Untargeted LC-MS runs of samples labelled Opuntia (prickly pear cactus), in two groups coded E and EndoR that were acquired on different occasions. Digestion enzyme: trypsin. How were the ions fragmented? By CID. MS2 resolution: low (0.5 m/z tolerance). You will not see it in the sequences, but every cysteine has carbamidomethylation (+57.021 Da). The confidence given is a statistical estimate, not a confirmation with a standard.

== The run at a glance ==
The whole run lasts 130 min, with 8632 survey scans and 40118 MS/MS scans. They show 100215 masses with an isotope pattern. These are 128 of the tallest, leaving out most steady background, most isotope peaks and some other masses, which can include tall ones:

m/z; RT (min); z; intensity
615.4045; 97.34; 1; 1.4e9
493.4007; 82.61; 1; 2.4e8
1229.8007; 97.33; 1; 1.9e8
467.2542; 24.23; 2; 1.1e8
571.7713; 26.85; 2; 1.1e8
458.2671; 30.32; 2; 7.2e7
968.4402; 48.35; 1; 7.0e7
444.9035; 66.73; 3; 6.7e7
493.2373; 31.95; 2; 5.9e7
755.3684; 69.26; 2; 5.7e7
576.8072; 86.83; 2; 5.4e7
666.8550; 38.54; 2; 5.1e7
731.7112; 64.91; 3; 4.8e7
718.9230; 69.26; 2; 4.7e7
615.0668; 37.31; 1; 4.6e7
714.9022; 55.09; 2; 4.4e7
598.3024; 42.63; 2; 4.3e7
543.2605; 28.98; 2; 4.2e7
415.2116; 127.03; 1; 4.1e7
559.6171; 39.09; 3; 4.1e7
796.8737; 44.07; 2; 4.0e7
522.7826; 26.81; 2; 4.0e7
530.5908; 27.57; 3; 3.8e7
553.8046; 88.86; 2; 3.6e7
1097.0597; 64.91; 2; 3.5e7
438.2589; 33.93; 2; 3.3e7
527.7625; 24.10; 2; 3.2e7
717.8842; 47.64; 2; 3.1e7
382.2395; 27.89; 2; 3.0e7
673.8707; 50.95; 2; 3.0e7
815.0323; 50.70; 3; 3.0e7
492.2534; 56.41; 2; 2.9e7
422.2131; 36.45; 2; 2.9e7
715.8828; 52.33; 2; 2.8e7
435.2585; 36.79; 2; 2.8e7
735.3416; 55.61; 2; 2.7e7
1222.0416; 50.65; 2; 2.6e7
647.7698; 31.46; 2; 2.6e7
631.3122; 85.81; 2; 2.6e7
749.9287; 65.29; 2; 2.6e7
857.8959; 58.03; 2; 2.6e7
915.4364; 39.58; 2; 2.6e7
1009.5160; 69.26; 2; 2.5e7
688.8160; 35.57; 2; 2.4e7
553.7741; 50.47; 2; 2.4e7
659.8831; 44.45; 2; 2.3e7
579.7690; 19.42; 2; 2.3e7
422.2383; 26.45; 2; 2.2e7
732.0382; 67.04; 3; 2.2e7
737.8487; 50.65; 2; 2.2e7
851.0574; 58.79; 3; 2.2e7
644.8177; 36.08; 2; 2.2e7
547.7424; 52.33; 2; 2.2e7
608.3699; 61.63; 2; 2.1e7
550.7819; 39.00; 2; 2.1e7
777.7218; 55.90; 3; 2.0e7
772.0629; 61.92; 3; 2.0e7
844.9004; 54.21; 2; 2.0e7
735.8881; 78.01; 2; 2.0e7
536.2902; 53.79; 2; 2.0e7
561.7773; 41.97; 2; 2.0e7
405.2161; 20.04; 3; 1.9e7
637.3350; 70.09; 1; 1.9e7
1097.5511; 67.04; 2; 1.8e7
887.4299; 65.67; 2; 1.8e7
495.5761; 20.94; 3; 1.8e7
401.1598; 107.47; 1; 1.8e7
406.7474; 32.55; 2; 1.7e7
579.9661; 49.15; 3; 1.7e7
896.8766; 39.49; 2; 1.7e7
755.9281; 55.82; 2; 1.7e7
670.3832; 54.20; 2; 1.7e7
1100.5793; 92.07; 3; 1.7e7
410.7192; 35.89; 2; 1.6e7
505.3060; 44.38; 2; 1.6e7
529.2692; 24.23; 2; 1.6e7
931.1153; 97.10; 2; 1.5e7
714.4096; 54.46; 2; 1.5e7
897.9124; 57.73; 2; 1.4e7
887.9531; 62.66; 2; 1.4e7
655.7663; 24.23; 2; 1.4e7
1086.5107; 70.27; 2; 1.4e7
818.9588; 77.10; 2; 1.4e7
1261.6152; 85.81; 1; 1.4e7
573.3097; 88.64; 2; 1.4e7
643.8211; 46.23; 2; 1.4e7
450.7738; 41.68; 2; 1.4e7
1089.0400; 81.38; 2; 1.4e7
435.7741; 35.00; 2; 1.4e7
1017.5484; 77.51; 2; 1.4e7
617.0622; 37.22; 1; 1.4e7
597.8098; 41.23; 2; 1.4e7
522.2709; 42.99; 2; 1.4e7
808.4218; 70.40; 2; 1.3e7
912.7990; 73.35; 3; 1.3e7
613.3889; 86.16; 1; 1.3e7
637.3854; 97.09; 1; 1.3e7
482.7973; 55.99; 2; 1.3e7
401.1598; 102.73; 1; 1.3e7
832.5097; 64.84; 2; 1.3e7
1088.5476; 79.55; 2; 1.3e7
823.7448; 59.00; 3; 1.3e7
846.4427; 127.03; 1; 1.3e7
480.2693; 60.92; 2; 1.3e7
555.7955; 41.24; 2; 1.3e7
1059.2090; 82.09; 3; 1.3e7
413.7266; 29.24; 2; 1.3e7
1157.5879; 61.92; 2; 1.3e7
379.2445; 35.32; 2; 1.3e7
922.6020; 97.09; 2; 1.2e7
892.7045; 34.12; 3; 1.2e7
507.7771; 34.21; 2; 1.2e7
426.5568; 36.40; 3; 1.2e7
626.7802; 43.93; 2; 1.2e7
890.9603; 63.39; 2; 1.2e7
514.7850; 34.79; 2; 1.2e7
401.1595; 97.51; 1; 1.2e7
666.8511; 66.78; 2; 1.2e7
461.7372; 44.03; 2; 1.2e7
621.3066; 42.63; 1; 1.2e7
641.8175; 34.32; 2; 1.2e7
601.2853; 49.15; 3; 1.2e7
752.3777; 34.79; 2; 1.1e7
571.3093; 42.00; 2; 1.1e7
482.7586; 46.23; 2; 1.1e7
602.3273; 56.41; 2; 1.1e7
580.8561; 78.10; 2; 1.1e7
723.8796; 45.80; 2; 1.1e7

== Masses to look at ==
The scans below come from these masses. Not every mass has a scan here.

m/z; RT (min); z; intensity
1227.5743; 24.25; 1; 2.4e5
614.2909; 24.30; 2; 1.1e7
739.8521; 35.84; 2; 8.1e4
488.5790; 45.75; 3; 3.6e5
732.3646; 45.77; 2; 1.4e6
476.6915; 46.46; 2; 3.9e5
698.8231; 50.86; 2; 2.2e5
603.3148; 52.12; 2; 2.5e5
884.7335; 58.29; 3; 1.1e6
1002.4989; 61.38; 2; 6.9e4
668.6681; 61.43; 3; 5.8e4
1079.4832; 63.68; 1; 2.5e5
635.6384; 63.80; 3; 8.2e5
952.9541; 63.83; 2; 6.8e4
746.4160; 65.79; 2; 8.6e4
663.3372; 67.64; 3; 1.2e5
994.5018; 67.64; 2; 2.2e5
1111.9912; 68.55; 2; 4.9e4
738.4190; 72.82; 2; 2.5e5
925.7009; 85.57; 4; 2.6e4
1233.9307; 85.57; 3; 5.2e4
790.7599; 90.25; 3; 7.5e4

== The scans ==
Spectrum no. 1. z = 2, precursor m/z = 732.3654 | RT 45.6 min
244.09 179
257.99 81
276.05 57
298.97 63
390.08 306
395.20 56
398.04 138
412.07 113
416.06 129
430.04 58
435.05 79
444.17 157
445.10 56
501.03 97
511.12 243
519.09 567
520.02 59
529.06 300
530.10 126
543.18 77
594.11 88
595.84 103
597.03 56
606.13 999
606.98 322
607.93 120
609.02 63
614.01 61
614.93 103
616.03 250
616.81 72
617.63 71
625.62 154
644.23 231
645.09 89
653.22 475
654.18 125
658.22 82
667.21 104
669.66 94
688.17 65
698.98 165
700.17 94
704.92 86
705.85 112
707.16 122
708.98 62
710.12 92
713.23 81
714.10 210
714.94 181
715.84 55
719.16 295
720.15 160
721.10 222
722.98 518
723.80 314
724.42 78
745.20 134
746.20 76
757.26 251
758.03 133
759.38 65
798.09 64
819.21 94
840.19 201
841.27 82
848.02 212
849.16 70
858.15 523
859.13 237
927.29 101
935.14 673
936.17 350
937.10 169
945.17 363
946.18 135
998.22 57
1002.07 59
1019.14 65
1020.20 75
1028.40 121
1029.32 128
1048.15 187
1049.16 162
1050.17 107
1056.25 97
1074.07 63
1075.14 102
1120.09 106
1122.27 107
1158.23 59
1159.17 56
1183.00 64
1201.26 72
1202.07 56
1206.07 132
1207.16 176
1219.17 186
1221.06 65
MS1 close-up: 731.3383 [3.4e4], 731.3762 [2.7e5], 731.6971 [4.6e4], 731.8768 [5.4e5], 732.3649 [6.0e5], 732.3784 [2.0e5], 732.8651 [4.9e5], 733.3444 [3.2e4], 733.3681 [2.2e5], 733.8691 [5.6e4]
ID: SAVSALSEISENEK, 99%
Matched peaks: 257.99 b3 | 276.05 y2 | 390.08 y3 | 398.04 b5-H2O | 416.06 b5 | 501.03 a6 or y4-H2O | 511.12 b6-H2O | 519.09 y4 | 520.02 y4 iso1 | 529.06 b6 | 530.10 b6 iso1 | 606.13 y5 | 606.98 y5 iso1 | 616.03 b7 | 653.22 y12²⁺ | 719.16 y6 | 720.15 y6 iso1 | 722.98 parent-H2O²⁺ | 745.20 b8 | 746.20 b8 iso1 | 840.19 b9-H2O | 841.27 b9-H2O iso1 | 848.02 y7 | 849.16 y7 iso1 | 858.15 b9 | 859.13 b9 iso1 | 927.29 b10-H2O | 935.14 y8 | 936.17 y8 iso1 | 945.17 b10 | 946.18 b10 iso1 | 1048.15 y9 | 1056.25 b11-H2O | 1074.07 b11

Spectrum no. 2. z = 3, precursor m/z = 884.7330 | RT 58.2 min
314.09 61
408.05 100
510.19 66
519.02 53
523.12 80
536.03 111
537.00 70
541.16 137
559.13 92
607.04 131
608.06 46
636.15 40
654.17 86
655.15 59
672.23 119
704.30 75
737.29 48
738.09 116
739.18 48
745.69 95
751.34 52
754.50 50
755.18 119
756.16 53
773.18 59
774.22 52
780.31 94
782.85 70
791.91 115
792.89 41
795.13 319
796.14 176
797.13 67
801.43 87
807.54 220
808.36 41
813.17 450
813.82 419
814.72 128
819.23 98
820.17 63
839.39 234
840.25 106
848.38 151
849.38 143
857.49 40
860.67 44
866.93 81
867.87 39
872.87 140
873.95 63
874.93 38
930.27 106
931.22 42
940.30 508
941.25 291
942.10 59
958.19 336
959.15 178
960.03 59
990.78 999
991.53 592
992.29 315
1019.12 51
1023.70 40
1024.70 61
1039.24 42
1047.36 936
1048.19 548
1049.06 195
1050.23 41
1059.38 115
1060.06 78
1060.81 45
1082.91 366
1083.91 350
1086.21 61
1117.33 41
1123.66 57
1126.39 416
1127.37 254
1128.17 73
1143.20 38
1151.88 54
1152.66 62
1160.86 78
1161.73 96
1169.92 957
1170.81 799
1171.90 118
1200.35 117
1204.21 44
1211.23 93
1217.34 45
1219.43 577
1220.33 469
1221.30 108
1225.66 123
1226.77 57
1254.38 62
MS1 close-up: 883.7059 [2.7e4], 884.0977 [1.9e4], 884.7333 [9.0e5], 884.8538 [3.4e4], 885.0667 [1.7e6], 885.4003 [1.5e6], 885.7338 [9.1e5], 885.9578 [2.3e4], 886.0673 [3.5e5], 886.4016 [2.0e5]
ID: TLVSSAITNQETCLDGFSHDDADR, 99%
Matched peaks: 314.09 b3 | 559.13 b6 | 672.23 b7 | 704.30 y12²⁺ | 755.18 y13²⁺ | 819.23 y14²⁺ | 940.30 y16²⁺ | 990.78 y17²⁺ | 1047.36 y18²⁺ | 1082.91 y19²⁺ | 1126.39 y20²⁺ | 1169.92 y21²⁺ | 1219.43 y22²⁺

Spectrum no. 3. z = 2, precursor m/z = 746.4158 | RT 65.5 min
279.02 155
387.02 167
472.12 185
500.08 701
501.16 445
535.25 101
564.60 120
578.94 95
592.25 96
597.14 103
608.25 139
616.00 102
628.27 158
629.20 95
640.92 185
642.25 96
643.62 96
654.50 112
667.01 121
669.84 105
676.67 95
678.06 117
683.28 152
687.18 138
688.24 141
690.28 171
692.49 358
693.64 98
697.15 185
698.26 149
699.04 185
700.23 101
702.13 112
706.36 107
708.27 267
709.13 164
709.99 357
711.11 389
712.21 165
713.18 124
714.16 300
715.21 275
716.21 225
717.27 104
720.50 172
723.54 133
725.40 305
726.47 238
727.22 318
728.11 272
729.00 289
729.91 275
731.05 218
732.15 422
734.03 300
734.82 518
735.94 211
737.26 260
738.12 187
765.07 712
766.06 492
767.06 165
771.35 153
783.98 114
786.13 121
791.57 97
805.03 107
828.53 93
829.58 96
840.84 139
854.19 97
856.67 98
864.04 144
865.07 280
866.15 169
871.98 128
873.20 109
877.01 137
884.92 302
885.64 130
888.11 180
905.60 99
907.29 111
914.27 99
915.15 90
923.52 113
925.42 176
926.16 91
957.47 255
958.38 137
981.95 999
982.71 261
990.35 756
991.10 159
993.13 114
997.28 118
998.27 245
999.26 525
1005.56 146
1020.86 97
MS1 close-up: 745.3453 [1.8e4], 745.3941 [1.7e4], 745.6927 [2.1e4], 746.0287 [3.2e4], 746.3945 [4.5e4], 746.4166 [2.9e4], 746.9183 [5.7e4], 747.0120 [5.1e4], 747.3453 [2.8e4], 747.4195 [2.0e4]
ID: VLSTNLVGPFLGM(ox)K, 85%; or anything else, 15%
Matched peaks: 628.27 b6 | 708.27 y6 | 727.22 b7 | 737.26 parent-H2O²⁺ | 765.07 y7

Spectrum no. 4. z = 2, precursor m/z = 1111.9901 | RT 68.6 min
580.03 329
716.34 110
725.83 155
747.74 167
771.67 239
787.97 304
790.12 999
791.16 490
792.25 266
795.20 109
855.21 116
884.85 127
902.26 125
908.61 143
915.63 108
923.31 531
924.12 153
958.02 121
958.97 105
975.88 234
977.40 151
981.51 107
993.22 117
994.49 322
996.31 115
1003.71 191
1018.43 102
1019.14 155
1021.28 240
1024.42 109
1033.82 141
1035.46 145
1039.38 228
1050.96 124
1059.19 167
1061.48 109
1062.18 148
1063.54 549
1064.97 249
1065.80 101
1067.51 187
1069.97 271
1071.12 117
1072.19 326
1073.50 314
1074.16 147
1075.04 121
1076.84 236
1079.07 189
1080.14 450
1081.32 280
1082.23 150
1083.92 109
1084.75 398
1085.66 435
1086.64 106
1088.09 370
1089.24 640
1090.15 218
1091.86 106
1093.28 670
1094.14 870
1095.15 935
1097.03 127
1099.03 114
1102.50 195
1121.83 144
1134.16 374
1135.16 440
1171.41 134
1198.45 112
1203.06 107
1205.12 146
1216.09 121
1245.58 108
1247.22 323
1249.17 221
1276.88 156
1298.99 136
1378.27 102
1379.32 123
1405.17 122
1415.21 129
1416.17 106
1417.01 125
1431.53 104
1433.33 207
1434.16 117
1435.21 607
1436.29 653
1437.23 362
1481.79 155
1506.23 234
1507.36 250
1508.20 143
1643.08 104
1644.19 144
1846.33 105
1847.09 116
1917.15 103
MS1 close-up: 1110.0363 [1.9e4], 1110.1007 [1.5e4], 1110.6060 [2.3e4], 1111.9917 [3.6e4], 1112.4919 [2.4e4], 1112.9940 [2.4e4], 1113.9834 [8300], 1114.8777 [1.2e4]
ID: GCCPELAGMLDTQPICLCK, 99%
Matched peaks: 580.03 y4 | 787.97 b7 | 790.12 y6 | 791.16 y6 iso1 | 923.31 y16²⁺ | 958.02 b9-H2O | 975.88 b9 | 1019.14 y8 | 1089.24 b10 | 1090.15 b10 iso1 | 1134.16 y9 | 1247.22 y10 | 1378.27 y11 | 1415.21 b13-H2O | 1416.17 b13-H2O iso1 | 1433.33 b13 | 1434.16 b13 iso1 | 1435.21 y12 | 1436.29 y12 iso1 | 1506.23 y13 | 1507.36 y13 iso1

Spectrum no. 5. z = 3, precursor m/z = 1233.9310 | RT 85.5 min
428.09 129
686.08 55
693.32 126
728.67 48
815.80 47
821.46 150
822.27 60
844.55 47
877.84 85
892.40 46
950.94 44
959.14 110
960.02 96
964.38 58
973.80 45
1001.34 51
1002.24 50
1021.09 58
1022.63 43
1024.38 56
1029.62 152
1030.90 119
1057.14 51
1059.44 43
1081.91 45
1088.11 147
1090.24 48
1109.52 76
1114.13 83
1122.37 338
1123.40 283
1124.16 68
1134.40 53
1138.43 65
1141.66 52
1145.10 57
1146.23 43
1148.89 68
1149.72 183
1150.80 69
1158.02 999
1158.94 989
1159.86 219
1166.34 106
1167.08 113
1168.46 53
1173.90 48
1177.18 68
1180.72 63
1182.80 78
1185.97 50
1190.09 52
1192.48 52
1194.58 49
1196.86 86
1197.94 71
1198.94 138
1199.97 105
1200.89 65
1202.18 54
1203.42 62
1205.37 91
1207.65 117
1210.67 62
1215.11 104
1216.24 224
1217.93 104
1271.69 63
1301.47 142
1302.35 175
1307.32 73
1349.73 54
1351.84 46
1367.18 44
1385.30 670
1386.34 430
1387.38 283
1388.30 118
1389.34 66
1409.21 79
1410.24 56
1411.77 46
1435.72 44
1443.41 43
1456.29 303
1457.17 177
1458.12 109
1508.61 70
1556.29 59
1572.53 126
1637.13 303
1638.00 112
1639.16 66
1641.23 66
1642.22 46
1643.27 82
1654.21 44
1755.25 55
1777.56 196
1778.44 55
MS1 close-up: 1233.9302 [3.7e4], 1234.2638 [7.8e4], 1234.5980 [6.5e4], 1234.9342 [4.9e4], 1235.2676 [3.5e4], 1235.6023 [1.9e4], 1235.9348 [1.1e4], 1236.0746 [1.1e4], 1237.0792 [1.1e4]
ID: VMTILDVLSNHSVDEEYLGQAPEASWEEEPAIK, 99%
Matched peaks: 428.09 y4 | 686.08 y6 | 693.32 y12²⁺ | 821.46 y15²⁺ | 877.84 y16²⁺ | 959.14 y17²⁺ | 1001.34 y8 | 1029.62 b18²⁺ | 1088.11 y9 or y19²⁺ | 1122.37 b20²⁺ | 1158.02 b21²⁺ | 1205.37 b11-H2O | 1307.32 y23²⁺ | 1385.30 y12 | 1386.34 y12 iso1 | 1456.29 y13 | 1457.17 y13 iso1 | 1572.53 b28²⁺ | 1637.13 b29²⁺ | 1777.56 b32²⁺

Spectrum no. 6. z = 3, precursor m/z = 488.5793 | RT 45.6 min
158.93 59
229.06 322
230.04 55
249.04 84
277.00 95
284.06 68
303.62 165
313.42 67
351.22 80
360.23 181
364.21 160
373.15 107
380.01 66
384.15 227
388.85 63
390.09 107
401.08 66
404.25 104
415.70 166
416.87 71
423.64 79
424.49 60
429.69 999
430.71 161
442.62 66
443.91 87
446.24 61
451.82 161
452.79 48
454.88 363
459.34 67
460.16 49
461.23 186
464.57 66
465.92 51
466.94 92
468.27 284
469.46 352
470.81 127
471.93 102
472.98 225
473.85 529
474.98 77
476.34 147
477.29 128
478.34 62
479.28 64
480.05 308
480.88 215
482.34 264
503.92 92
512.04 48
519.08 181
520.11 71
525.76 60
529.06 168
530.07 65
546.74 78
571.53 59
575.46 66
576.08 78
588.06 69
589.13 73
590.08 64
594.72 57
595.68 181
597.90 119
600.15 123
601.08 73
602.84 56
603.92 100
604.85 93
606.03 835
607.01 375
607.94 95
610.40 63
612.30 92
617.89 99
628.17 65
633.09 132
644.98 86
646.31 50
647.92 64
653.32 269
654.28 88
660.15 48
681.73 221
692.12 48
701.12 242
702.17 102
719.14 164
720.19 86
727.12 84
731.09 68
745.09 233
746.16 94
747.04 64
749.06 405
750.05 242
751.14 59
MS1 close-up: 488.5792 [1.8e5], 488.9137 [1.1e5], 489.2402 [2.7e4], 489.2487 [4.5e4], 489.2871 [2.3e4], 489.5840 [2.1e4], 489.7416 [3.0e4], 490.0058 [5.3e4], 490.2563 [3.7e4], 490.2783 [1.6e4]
Same neutral mass as scan 1, at another charge and at about the same time. Shared peaks include scan 1's b6, b8, y3, y4, y5, y6 and y12²⁺.
ID: SAVSALSEISENEK, 99%
Matched peaks: 158.93 b2 | 373.15 b8²⁺ | 390.09 y3 | 429.69 b9²⁺ | 468.27 y8²⁺ | 472.98 b10²⁺ | 519.08 y4 | 520.11 y4 iso1 | 529.06 b6 | 530.07 b6 iso1 | 603.92 y11²⁺ | 606.03 y5 | 607.01 y5 iso1 | 653.32 y12²⁺ | 701.12 y6-H2O | 702.17 y6-H2O iso1 | 719.14 y6 | 720.19 y6 iso1 | 745.09 b8 | 746.16 b8 iso1

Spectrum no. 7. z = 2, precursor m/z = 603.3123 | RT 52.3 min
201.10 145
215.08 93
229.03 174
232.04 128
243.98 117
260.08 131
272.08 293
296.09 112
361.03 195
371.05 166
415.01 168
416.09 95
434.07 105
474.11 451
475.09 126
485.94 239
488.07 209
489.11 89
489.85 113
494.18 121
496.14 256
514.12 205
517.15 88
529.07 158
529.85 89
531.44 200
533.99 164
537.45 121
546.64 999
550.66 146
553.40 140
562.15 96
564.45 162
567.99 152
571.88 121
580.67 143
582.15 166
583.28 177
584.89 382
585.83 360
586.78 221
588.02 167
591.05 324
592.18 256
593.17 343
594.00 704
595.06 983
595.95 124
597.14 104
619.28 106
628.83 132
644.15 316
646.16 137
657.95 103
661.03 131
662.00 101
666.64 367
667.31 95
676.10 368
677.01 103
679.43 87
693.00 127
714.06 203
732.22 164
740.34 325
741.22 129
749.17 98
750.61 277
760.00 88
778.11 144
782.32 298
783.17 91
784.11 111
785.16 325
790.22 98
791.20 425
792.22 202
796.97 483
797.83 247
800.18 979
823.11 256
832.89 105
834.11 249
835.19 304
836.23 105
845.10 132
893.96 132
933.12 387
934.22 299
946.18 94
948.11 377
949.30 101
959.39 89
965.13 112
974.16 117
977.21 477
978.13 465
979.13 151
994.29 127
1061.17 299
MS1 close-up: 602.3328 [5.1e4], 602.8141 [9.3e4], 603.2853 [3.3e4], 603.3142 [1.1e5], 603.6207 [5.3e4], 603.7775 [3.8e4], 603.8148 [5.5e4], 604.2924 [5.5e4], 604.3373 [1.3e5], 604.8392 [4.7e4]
ID: VEGEFGILEGR, 99%
Matched peaks: 229.03 b2 | 232.04 y2 | 361.03 y3 | 415.01 b4 | 474.11 y4 | 475.09 y4 iso1 | 562.15 b5 | 594.00 parent-H2O²⁺ | 644.15 y6 | 714.06 b7-H2O | 732.22 b7 | 791.20 y7 | 792.22 y7 iso1 | 974.16 b9 | 977.21 y9

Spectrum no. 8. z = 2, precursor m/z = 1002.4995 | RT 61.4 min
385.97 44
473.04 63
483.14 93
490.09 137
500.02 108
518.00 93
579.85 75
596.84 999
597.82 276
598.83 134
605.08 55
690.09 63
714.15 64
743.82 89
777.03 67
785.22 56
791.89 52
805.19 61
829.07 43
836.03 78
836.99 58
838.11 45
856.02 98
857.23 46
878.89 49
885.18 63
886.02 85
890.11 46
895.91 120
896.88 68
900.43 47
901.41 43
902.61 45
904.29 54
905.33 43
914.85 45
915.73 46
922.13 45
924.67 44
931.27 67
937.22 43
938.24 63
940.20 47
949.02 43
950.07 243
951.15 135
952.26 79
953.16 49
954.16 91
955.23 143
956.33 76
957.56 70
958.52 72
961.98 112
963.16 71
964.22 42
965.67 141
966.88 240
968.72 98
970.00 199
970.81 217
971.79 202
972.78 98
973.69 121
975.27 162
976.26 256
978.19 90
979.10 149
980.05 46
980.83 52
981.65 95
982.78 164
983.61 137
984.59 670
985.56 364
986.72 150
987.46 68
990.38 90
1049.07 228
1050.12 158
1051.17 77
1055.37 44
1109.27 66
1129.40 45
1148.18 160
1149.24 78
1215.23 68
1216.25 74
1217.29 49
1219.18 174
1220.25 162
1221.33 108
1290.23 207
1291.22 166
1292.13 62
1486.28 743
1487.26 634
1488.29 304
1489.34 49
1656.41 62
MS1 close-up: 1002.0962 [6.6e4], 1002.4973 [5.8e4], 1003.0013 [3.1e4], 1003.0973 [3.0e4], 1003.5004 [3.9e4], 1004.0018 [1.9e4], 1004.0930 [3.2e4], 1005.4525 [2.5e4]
ID: M(ox)SLGLPVAAVVNCADNTGAK, 99%
Matched peaks: 500.02 b5-H2O | 518.00 b5 | 596.84 b6-H2O | 597.82 b6-H2O iso1 | 605.08 y6 | 714.15 b7 | 743.82 y15²⁺ | 785.22 b8 | 836.03 y8 | 856.02 b9 | 885.18 y18²⁺ | 937.22 b10-H2O | 950.07 y9 | 951.15 y9 iso1 | 955.23 b10 | 956.33 b10 iso1 | 1049.07 y10 | 1050.12 y10 iso1 | 1148.18 y11 | 1149.24 y11 iso1 | 1219.18 y12 | 1220.25 y12 iso1 | 1290.23 y13 | 1291.22 y13 iso1 | 1486.28 y15 | 1487.26 y15 iso1 | 1656.41 y17

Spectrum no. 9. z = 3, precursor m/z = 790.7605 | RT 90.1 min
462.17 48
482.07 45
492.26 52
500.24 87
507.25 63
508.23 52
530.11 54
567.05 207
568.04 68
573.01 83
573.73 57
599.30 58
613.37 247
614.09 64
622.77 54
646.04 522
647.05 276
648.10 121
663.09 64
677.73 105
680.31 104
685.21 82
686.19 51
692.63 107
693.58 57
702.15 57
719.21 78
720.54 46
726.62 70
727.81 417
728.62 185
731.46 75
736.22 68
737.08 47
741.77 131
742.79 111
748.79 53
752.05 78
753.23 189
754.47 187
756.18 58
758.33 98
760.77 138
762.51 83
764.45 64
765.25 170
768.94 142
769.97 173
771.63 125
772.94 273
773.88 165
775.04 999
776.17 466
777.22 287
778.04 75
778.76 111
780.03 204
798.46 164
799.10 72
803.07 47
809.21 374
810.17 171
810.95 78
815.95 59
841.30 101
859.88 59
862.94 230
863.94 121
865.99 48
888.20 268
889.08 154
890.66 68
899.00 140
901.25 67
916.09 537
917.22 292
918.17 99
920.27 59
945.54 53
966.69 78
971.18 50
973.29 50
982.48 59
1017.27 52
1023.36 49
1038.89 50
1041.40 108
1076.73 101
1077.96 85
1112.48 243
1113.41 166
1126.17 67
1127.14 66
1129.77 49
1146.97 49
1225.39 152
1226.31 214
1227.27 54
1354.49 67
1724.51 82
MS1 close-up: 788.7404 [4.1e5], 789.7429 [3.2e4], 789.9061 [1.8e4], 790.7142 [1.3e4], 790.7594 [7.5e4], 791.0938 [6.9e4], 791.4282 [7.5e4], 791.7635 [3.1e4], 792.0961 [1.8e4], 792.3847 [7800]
ID: LLLGENLYPLVEQLEPEMAAK, 90%
Matched peaks: 573.01 y10²⁺ | 613.37 b11²⁺ | 622.77 y11²⁺ | 646.04 y6 | 647.05 y6 iso1 | 677.73 b12²⁺ | 727.81 y13²⁺ | 736.22 b7-NH3 | 741.77 b13²⁺ | 753.23 b7 | 775.04 y7 | 776.17 y7 iso1 | 798.46 b14²⁺ | 809.21 y14²⁺ | 862.94 b15²⁺ | 888.20 y8 | 889.08 y8 iso1 | 916.09 b8 | 917.22 b8 iso1 | 1041.40 b18²⁺ | 1076.73 b19²⁺ | 1112.48 b20²⁺ | 1225.39 b11 | 1354.49 b12

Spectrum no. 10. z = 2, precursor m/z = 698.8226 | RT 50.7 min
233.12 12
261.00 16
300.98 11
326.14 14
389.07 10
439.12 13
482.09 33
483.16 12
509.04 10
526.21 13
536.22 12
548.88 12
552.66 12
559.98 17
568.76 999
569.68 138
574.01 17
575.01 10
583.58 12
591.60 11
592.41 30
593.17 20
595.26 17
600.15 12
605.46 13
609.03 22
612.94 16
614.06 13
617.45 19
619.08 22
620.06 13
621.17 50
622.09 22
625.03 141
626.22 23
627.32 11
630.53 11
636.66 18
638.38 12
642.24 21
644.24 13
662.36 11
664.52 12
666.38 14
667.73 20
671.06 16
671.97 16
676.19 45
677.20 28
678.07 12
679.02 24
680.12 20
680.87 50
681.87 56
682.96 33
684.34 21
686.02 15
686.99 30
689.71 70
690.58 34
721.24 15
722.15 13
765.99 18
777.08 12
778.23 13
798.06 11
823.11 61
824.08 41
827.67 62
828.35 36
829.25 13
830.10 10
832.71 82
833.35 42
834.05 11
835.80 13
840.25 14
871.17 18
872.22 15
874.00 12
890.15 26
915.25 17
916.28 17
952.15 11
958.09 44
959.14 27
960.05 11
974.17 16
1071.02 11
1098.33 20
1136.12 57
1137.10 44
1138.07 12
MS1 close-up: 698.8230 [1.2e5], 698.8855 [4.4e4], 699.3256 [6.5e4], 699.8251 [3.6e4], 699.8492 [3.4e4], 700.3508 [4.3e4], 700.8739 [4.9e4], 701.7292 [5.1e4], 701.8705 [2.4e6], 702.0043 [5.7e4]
ID: FLPSEFGN(deam)DVDR, 90%
Matched peaks: 568.76 y10²⁺ | 619.08 y5 | 625.03 y11²⁺ | 676.19 y6 | 689.71 parent-H2O²⁺ | 823.11 y7 | 824.08 y7 iso1

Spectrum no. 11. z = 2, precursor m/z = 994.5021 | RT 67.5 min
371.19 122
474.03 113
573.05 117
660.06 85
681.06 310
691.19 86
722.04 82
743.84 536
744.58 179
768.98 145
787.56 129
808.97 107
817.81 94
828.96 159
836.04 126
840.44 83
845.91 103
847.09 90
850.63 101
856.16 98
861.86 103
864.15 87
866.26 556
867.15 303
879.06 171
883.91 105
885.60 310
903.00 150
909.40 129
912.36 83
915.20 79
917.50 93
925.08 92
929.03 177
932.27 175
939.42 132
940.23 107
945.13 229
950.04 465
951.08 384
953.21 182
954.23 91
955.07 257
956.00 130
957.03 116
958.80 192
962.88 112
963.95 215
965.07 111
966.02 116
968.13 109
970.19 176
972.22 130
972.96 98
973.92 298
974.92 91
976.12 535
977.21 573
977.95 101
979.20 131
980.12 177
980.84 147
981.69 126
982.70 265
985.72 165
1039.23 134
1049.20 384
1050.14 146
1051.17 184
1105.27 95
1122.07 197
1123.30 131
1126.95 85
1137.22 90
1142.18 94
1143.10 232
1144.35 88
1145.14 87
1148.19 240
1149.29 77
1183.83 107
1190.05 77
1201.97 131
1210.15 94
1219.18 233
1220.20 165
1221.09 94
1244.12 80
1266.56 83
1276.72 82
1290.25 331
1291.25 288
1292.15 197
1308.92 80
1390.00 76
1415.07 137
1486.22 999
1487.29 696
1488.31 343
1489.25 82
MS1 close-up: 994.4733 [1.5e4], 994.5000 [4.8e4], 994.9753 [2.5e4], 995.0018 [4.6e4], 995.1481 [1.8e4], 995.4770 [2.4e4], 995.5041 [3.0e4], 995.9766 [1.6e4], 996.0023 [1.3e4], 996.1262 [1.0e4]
Relative to scan 8, the neutral mass is about 15.99 Da lighter. The peaks in common include that scan's y8, y9, y10, y11, y12, y13, y15²⁺ and y18²⁺. Shifted by that mass: scan 8's b8 to 768.98, b10 to 939.42.
ID: MSLGLPVAAVVNCADNTGAK, 99%
Matched peaks: 474.03 a5 | 743.84 y15²⁺ | 768.98 b8 | 836.04 y8 | 885.60 y18²⁺ | 939.42 b10 | 950.04 y9 | 1049.20 y10 | 1050.14 y10 iso1 | 1148.19 y11 | 1149.29 y11 iso1 | 1219.18 y12 | 1220.20 y12 iso1 | 1290.25 y13 | 1291.25 y13 iso1

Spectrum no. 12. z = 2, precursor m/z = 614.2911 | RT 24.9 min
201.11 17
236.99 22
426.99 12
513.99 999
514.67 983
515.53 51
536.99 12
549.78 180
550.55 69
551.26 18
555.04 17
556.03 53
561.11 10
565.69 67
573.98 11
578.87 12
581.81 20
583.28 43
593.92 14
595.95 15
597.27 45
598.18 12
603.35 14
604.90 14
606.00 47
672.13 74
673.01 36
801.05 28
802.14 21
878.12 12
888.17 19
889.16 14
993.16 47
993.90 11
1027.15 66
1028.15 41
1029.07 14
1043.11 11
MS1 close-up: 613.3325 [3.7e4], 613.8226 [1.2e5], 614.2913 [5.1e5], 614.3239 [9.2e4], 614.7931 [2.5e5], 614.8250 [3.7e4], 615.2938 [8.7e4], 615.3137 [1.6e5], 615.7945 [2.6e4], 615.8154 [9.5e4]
ID: AEPEEPAVEEK, 90%
Matched peaks: 513.99 y9²⁺ | 556.03 b5 | 672.13 y6 | 673.01 y6 iso1 | 801.05 y7 | 1027.15 y9 | 1028.15 y9 iso1

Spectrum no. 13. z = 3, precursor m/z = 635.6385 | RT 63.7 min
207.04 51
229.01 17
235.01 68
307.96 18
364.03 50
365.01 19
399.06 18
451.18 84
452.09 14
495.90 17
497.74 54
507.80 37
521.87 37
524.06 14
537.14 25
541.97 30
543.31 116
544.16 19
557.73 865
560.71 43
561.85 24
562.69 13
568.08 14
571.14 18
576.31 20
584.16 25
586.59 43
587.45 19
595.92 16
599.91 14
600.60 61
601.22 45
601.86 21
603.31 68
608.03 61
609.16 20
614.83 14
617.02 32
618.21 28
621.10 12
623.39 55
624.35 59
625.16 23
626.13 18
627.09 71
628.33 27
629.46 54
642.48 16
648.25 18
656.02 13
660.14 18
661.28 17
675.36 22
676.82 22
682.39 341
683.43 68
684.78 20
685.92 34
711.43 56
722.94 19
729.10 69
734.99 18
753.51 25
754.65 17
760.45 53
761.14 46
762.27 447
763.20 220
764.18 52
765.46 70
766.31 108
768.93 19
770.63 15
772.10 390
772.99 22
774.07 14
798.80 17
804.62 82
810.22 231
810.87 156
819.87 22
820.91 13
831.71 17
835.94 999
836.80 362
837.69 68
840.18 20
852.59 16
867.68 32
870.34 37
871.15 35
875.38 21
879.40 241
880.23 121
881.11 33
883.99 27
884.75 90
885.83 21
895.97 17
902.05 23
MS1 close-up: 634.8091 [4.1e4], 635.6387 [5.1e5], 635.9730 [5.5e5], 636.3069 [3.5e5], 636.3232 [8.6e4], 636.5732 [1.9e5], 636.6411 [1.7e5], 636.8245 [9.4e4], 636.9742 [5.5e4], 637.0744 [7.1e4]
ID: FSFCYDALHGVAGVYAK, 99%
Matched peaks: 235.01 b2 | 451.18 y9²⁺ | 507.80 y10²⁺ | 543.31 y11²⁺ | 557.73 y15³⁺ | 682.39 y13²⁺ | 762.27 y14²⁺ | 835.94 y15²⁺ | 879.40 y16²⁺

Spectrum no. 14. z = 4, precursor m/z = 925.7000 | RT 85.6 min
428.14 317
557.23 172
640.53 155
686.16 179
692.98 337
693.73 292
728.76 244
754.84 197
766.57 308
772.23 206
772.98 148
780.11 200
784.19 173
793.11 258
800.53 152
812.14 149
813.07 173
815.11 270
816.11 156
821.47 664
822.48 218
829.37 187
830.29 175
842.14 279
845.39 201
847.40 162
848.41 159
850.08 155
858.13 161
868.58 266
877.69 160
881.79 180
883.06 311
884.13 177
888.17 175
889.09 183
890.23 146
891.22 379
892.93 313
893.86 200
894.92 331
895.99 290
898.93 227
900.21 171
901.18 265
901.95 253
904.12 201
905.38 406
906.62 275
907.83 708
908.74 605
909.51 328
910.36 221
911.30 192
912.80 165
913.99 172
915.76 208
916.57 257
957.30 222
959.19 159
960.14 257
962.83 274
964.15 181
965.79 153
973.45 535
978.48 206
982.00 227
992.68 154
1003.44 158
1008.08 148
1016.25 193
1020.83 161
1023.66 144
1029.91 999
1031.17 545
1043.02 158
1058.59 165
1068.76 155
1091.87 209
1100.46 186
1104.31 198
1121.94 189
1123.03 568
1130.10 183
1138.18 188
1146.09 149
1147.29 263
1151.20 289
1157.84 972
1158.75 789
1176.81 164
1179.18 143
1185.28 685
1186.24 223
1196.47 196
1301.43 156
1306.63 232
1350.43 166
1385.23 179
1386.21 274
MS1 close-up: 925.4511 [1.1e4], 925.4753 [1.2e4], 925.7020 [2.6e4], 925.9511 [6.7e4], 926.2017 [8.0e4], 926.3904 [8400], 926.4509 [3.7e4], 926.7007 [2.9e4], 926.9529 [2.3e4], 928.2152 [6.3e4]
The same neutral mass as scan 5, at another charge and at about the same time. Shared peaks include scan 5's b18²⁺, y4 and y15²⁺.
ID: VMTILDVLSNHSVDEEYLGQAPEASWEEEPAIK, 99%
Matched peaks: 428.14 y4 | 557.23 y5 | 821.47 y15²⁺ | 883.06 b16-H2O²⁺ | 973.45 b17²⁺ | 1029.91 b18²⁺ | 1058.59 b19²⁺ or a10 | 1123.03 b20²⁺ | 1146.09 y20²⁺ | 1306.63 b24²⁺ | 1350.43 b25²⁺

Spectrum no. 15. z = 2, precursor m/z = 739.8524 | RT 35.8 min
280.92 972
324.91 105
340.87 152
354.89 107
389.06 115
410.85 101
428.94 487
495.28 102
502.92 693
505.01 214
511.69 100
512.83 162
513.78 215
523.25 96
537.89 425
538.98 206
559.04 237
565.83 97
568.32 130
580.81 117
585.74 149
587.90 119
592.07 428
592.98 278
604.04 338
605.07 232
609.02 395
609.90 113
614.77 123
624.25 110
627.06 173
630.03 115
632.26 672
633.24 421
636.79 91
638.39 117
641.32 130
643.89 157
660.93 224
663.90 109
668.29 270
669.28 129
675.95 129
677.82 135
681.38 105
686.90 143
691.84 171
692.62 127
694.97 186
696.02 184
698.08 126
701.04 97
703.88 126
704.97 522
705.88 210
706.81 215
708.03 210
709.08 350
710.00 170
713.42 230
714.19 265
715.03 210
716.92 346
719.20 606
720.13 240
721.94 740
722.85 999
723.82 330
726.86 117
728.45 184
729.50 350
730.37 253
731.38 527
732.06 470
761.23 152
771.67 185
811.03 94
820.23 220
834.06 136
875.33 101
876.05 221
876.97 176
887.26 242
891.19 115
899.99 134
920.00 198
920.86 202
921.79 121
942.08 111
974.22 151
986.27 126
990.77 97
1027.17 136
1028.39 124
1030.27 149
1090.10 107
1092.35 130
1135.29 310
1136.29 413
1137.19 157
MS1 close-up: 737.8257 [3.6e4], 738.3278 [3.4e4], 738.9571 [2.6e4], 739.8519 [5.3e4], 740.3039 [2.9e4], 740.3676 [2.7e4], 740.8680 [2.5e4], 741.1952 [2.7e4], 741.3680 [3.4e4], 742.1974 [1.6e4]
ID: SDVSGLSQISDNEK, 90%
Matched peaks: 389.06 b4 | 592.07 y5

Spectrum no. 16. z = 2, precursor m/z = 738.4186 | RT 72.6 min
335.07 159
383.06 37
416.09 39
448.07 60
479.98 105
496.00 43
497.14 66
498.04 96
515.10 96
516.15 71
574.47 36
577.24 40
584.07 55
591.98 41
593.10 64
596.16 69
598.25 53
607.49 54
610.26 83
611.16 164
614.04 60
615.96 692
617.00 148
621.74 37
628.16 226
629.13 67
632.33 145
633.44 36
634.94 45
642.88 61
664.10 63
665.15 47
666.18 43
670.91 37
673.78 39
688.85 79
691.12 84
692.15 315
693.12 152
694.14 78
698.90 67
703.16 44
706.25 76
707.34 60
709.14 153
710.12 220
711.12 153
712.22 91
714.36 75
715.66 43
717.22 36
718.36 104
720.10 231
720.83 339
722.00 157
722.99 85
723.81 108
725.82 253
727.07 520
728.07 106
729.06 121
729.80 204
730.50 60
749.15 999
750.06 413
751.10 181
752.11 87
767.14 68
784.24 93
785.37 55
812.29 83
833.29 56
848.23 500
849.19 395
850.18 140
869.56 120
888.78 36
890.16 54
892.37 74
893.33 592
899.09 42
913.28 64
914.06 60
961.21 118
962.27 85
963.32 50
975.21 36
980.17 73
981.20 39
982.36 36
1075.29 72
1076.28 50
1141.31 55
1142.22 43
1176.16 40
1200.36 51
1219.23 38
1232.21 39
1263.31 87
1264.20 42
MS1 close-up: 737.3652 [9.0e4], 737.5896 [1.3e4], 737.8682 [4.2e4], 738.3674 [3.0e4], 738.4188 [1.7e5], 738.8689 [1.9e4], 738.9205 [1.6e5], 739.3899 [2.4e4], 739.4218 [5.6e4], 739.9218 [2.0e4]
Relative to scan 3, this peptide measures about 15.99 Da lighter. The peaks in common include that scan's b6. Shifted by that mass: that scan's y6 to 692.15, y7 to 749.15.
ID: VLSTNLVGPFLGMK, 99%
Matched peaks: 335.07 y3 | 383.06 b4-H2O | 448.07 y4 | 497.14 b5-H2O | 498.04 b5-NH3 | 515.10 b5 | 610.26 b6-H2O | 611.16 b6-NH3 | 628.16 b6 | 629.13 b6 iso1 | 632.33 y12²⁺ | 692.15 y6 | 693.12 y6 iso1 | 709.14 b7-H2O | 710.12 b7-NH3 | 729.06 parent-H2O²⁺ | 749.15 y7 | 750.06 y7 iso1 | 767.14 b8-NH3 | 784.24 b8 | 785.37 b8 iso1 | 848.23 y8 | 961.21 y9 | 962.27 y9 iso1

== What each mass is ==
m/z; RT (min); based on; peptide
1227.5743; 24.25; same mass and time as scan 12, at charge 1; AEPEEPAVEEK
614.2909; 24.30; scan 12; AEPEEPAVEEK
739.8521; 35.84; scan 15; SDVSGLSQISDNEK
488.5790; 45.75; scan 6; SAVSALSEISENEK
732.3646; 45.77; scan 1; SAVSALSEISENEK
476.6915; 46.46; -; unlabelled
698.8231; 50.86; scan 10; FLPSEFGN(deam)DVDR
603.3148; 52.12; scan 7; VEGEFGILEGR
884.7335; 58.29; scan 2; TLVSSAITNQETCLDGFSHDDADR
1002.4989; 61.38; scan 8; M(ox)SLGLPVAAVVNCADNTGAK
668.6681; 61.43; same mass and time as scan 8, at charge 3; M(ox)SLGLPVAAVVNCADNTGAK
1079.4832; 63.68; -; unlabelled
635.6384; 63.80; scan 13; FSFCYDALHGVAGVYAK
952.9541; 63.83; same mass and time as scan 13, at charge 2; FSFCYDALHGVAGVYAK
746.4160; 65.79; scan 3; VLSTNLVGPFLGM(ox)K
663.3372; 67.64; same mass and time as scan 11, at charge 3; MSLGLPVAAVVNCADNTGAK
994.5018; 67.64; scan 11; MSLGLPVAAVVNCADNTGAK
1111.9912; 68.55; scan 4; GCCPELAGMLDTQPICLCK
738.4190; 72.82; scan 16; VLSTNLVGPFLGMK
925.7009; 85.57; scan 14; VMTILDVLSNHSVDEEYLGQAPEASWEEEPAIK
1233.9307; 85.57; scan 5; VMTILDVLSNHSVDEEYLGQAPEASWEEEPAIK
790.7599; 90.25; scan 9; LLLGENLYPLVEQLEPEMAAK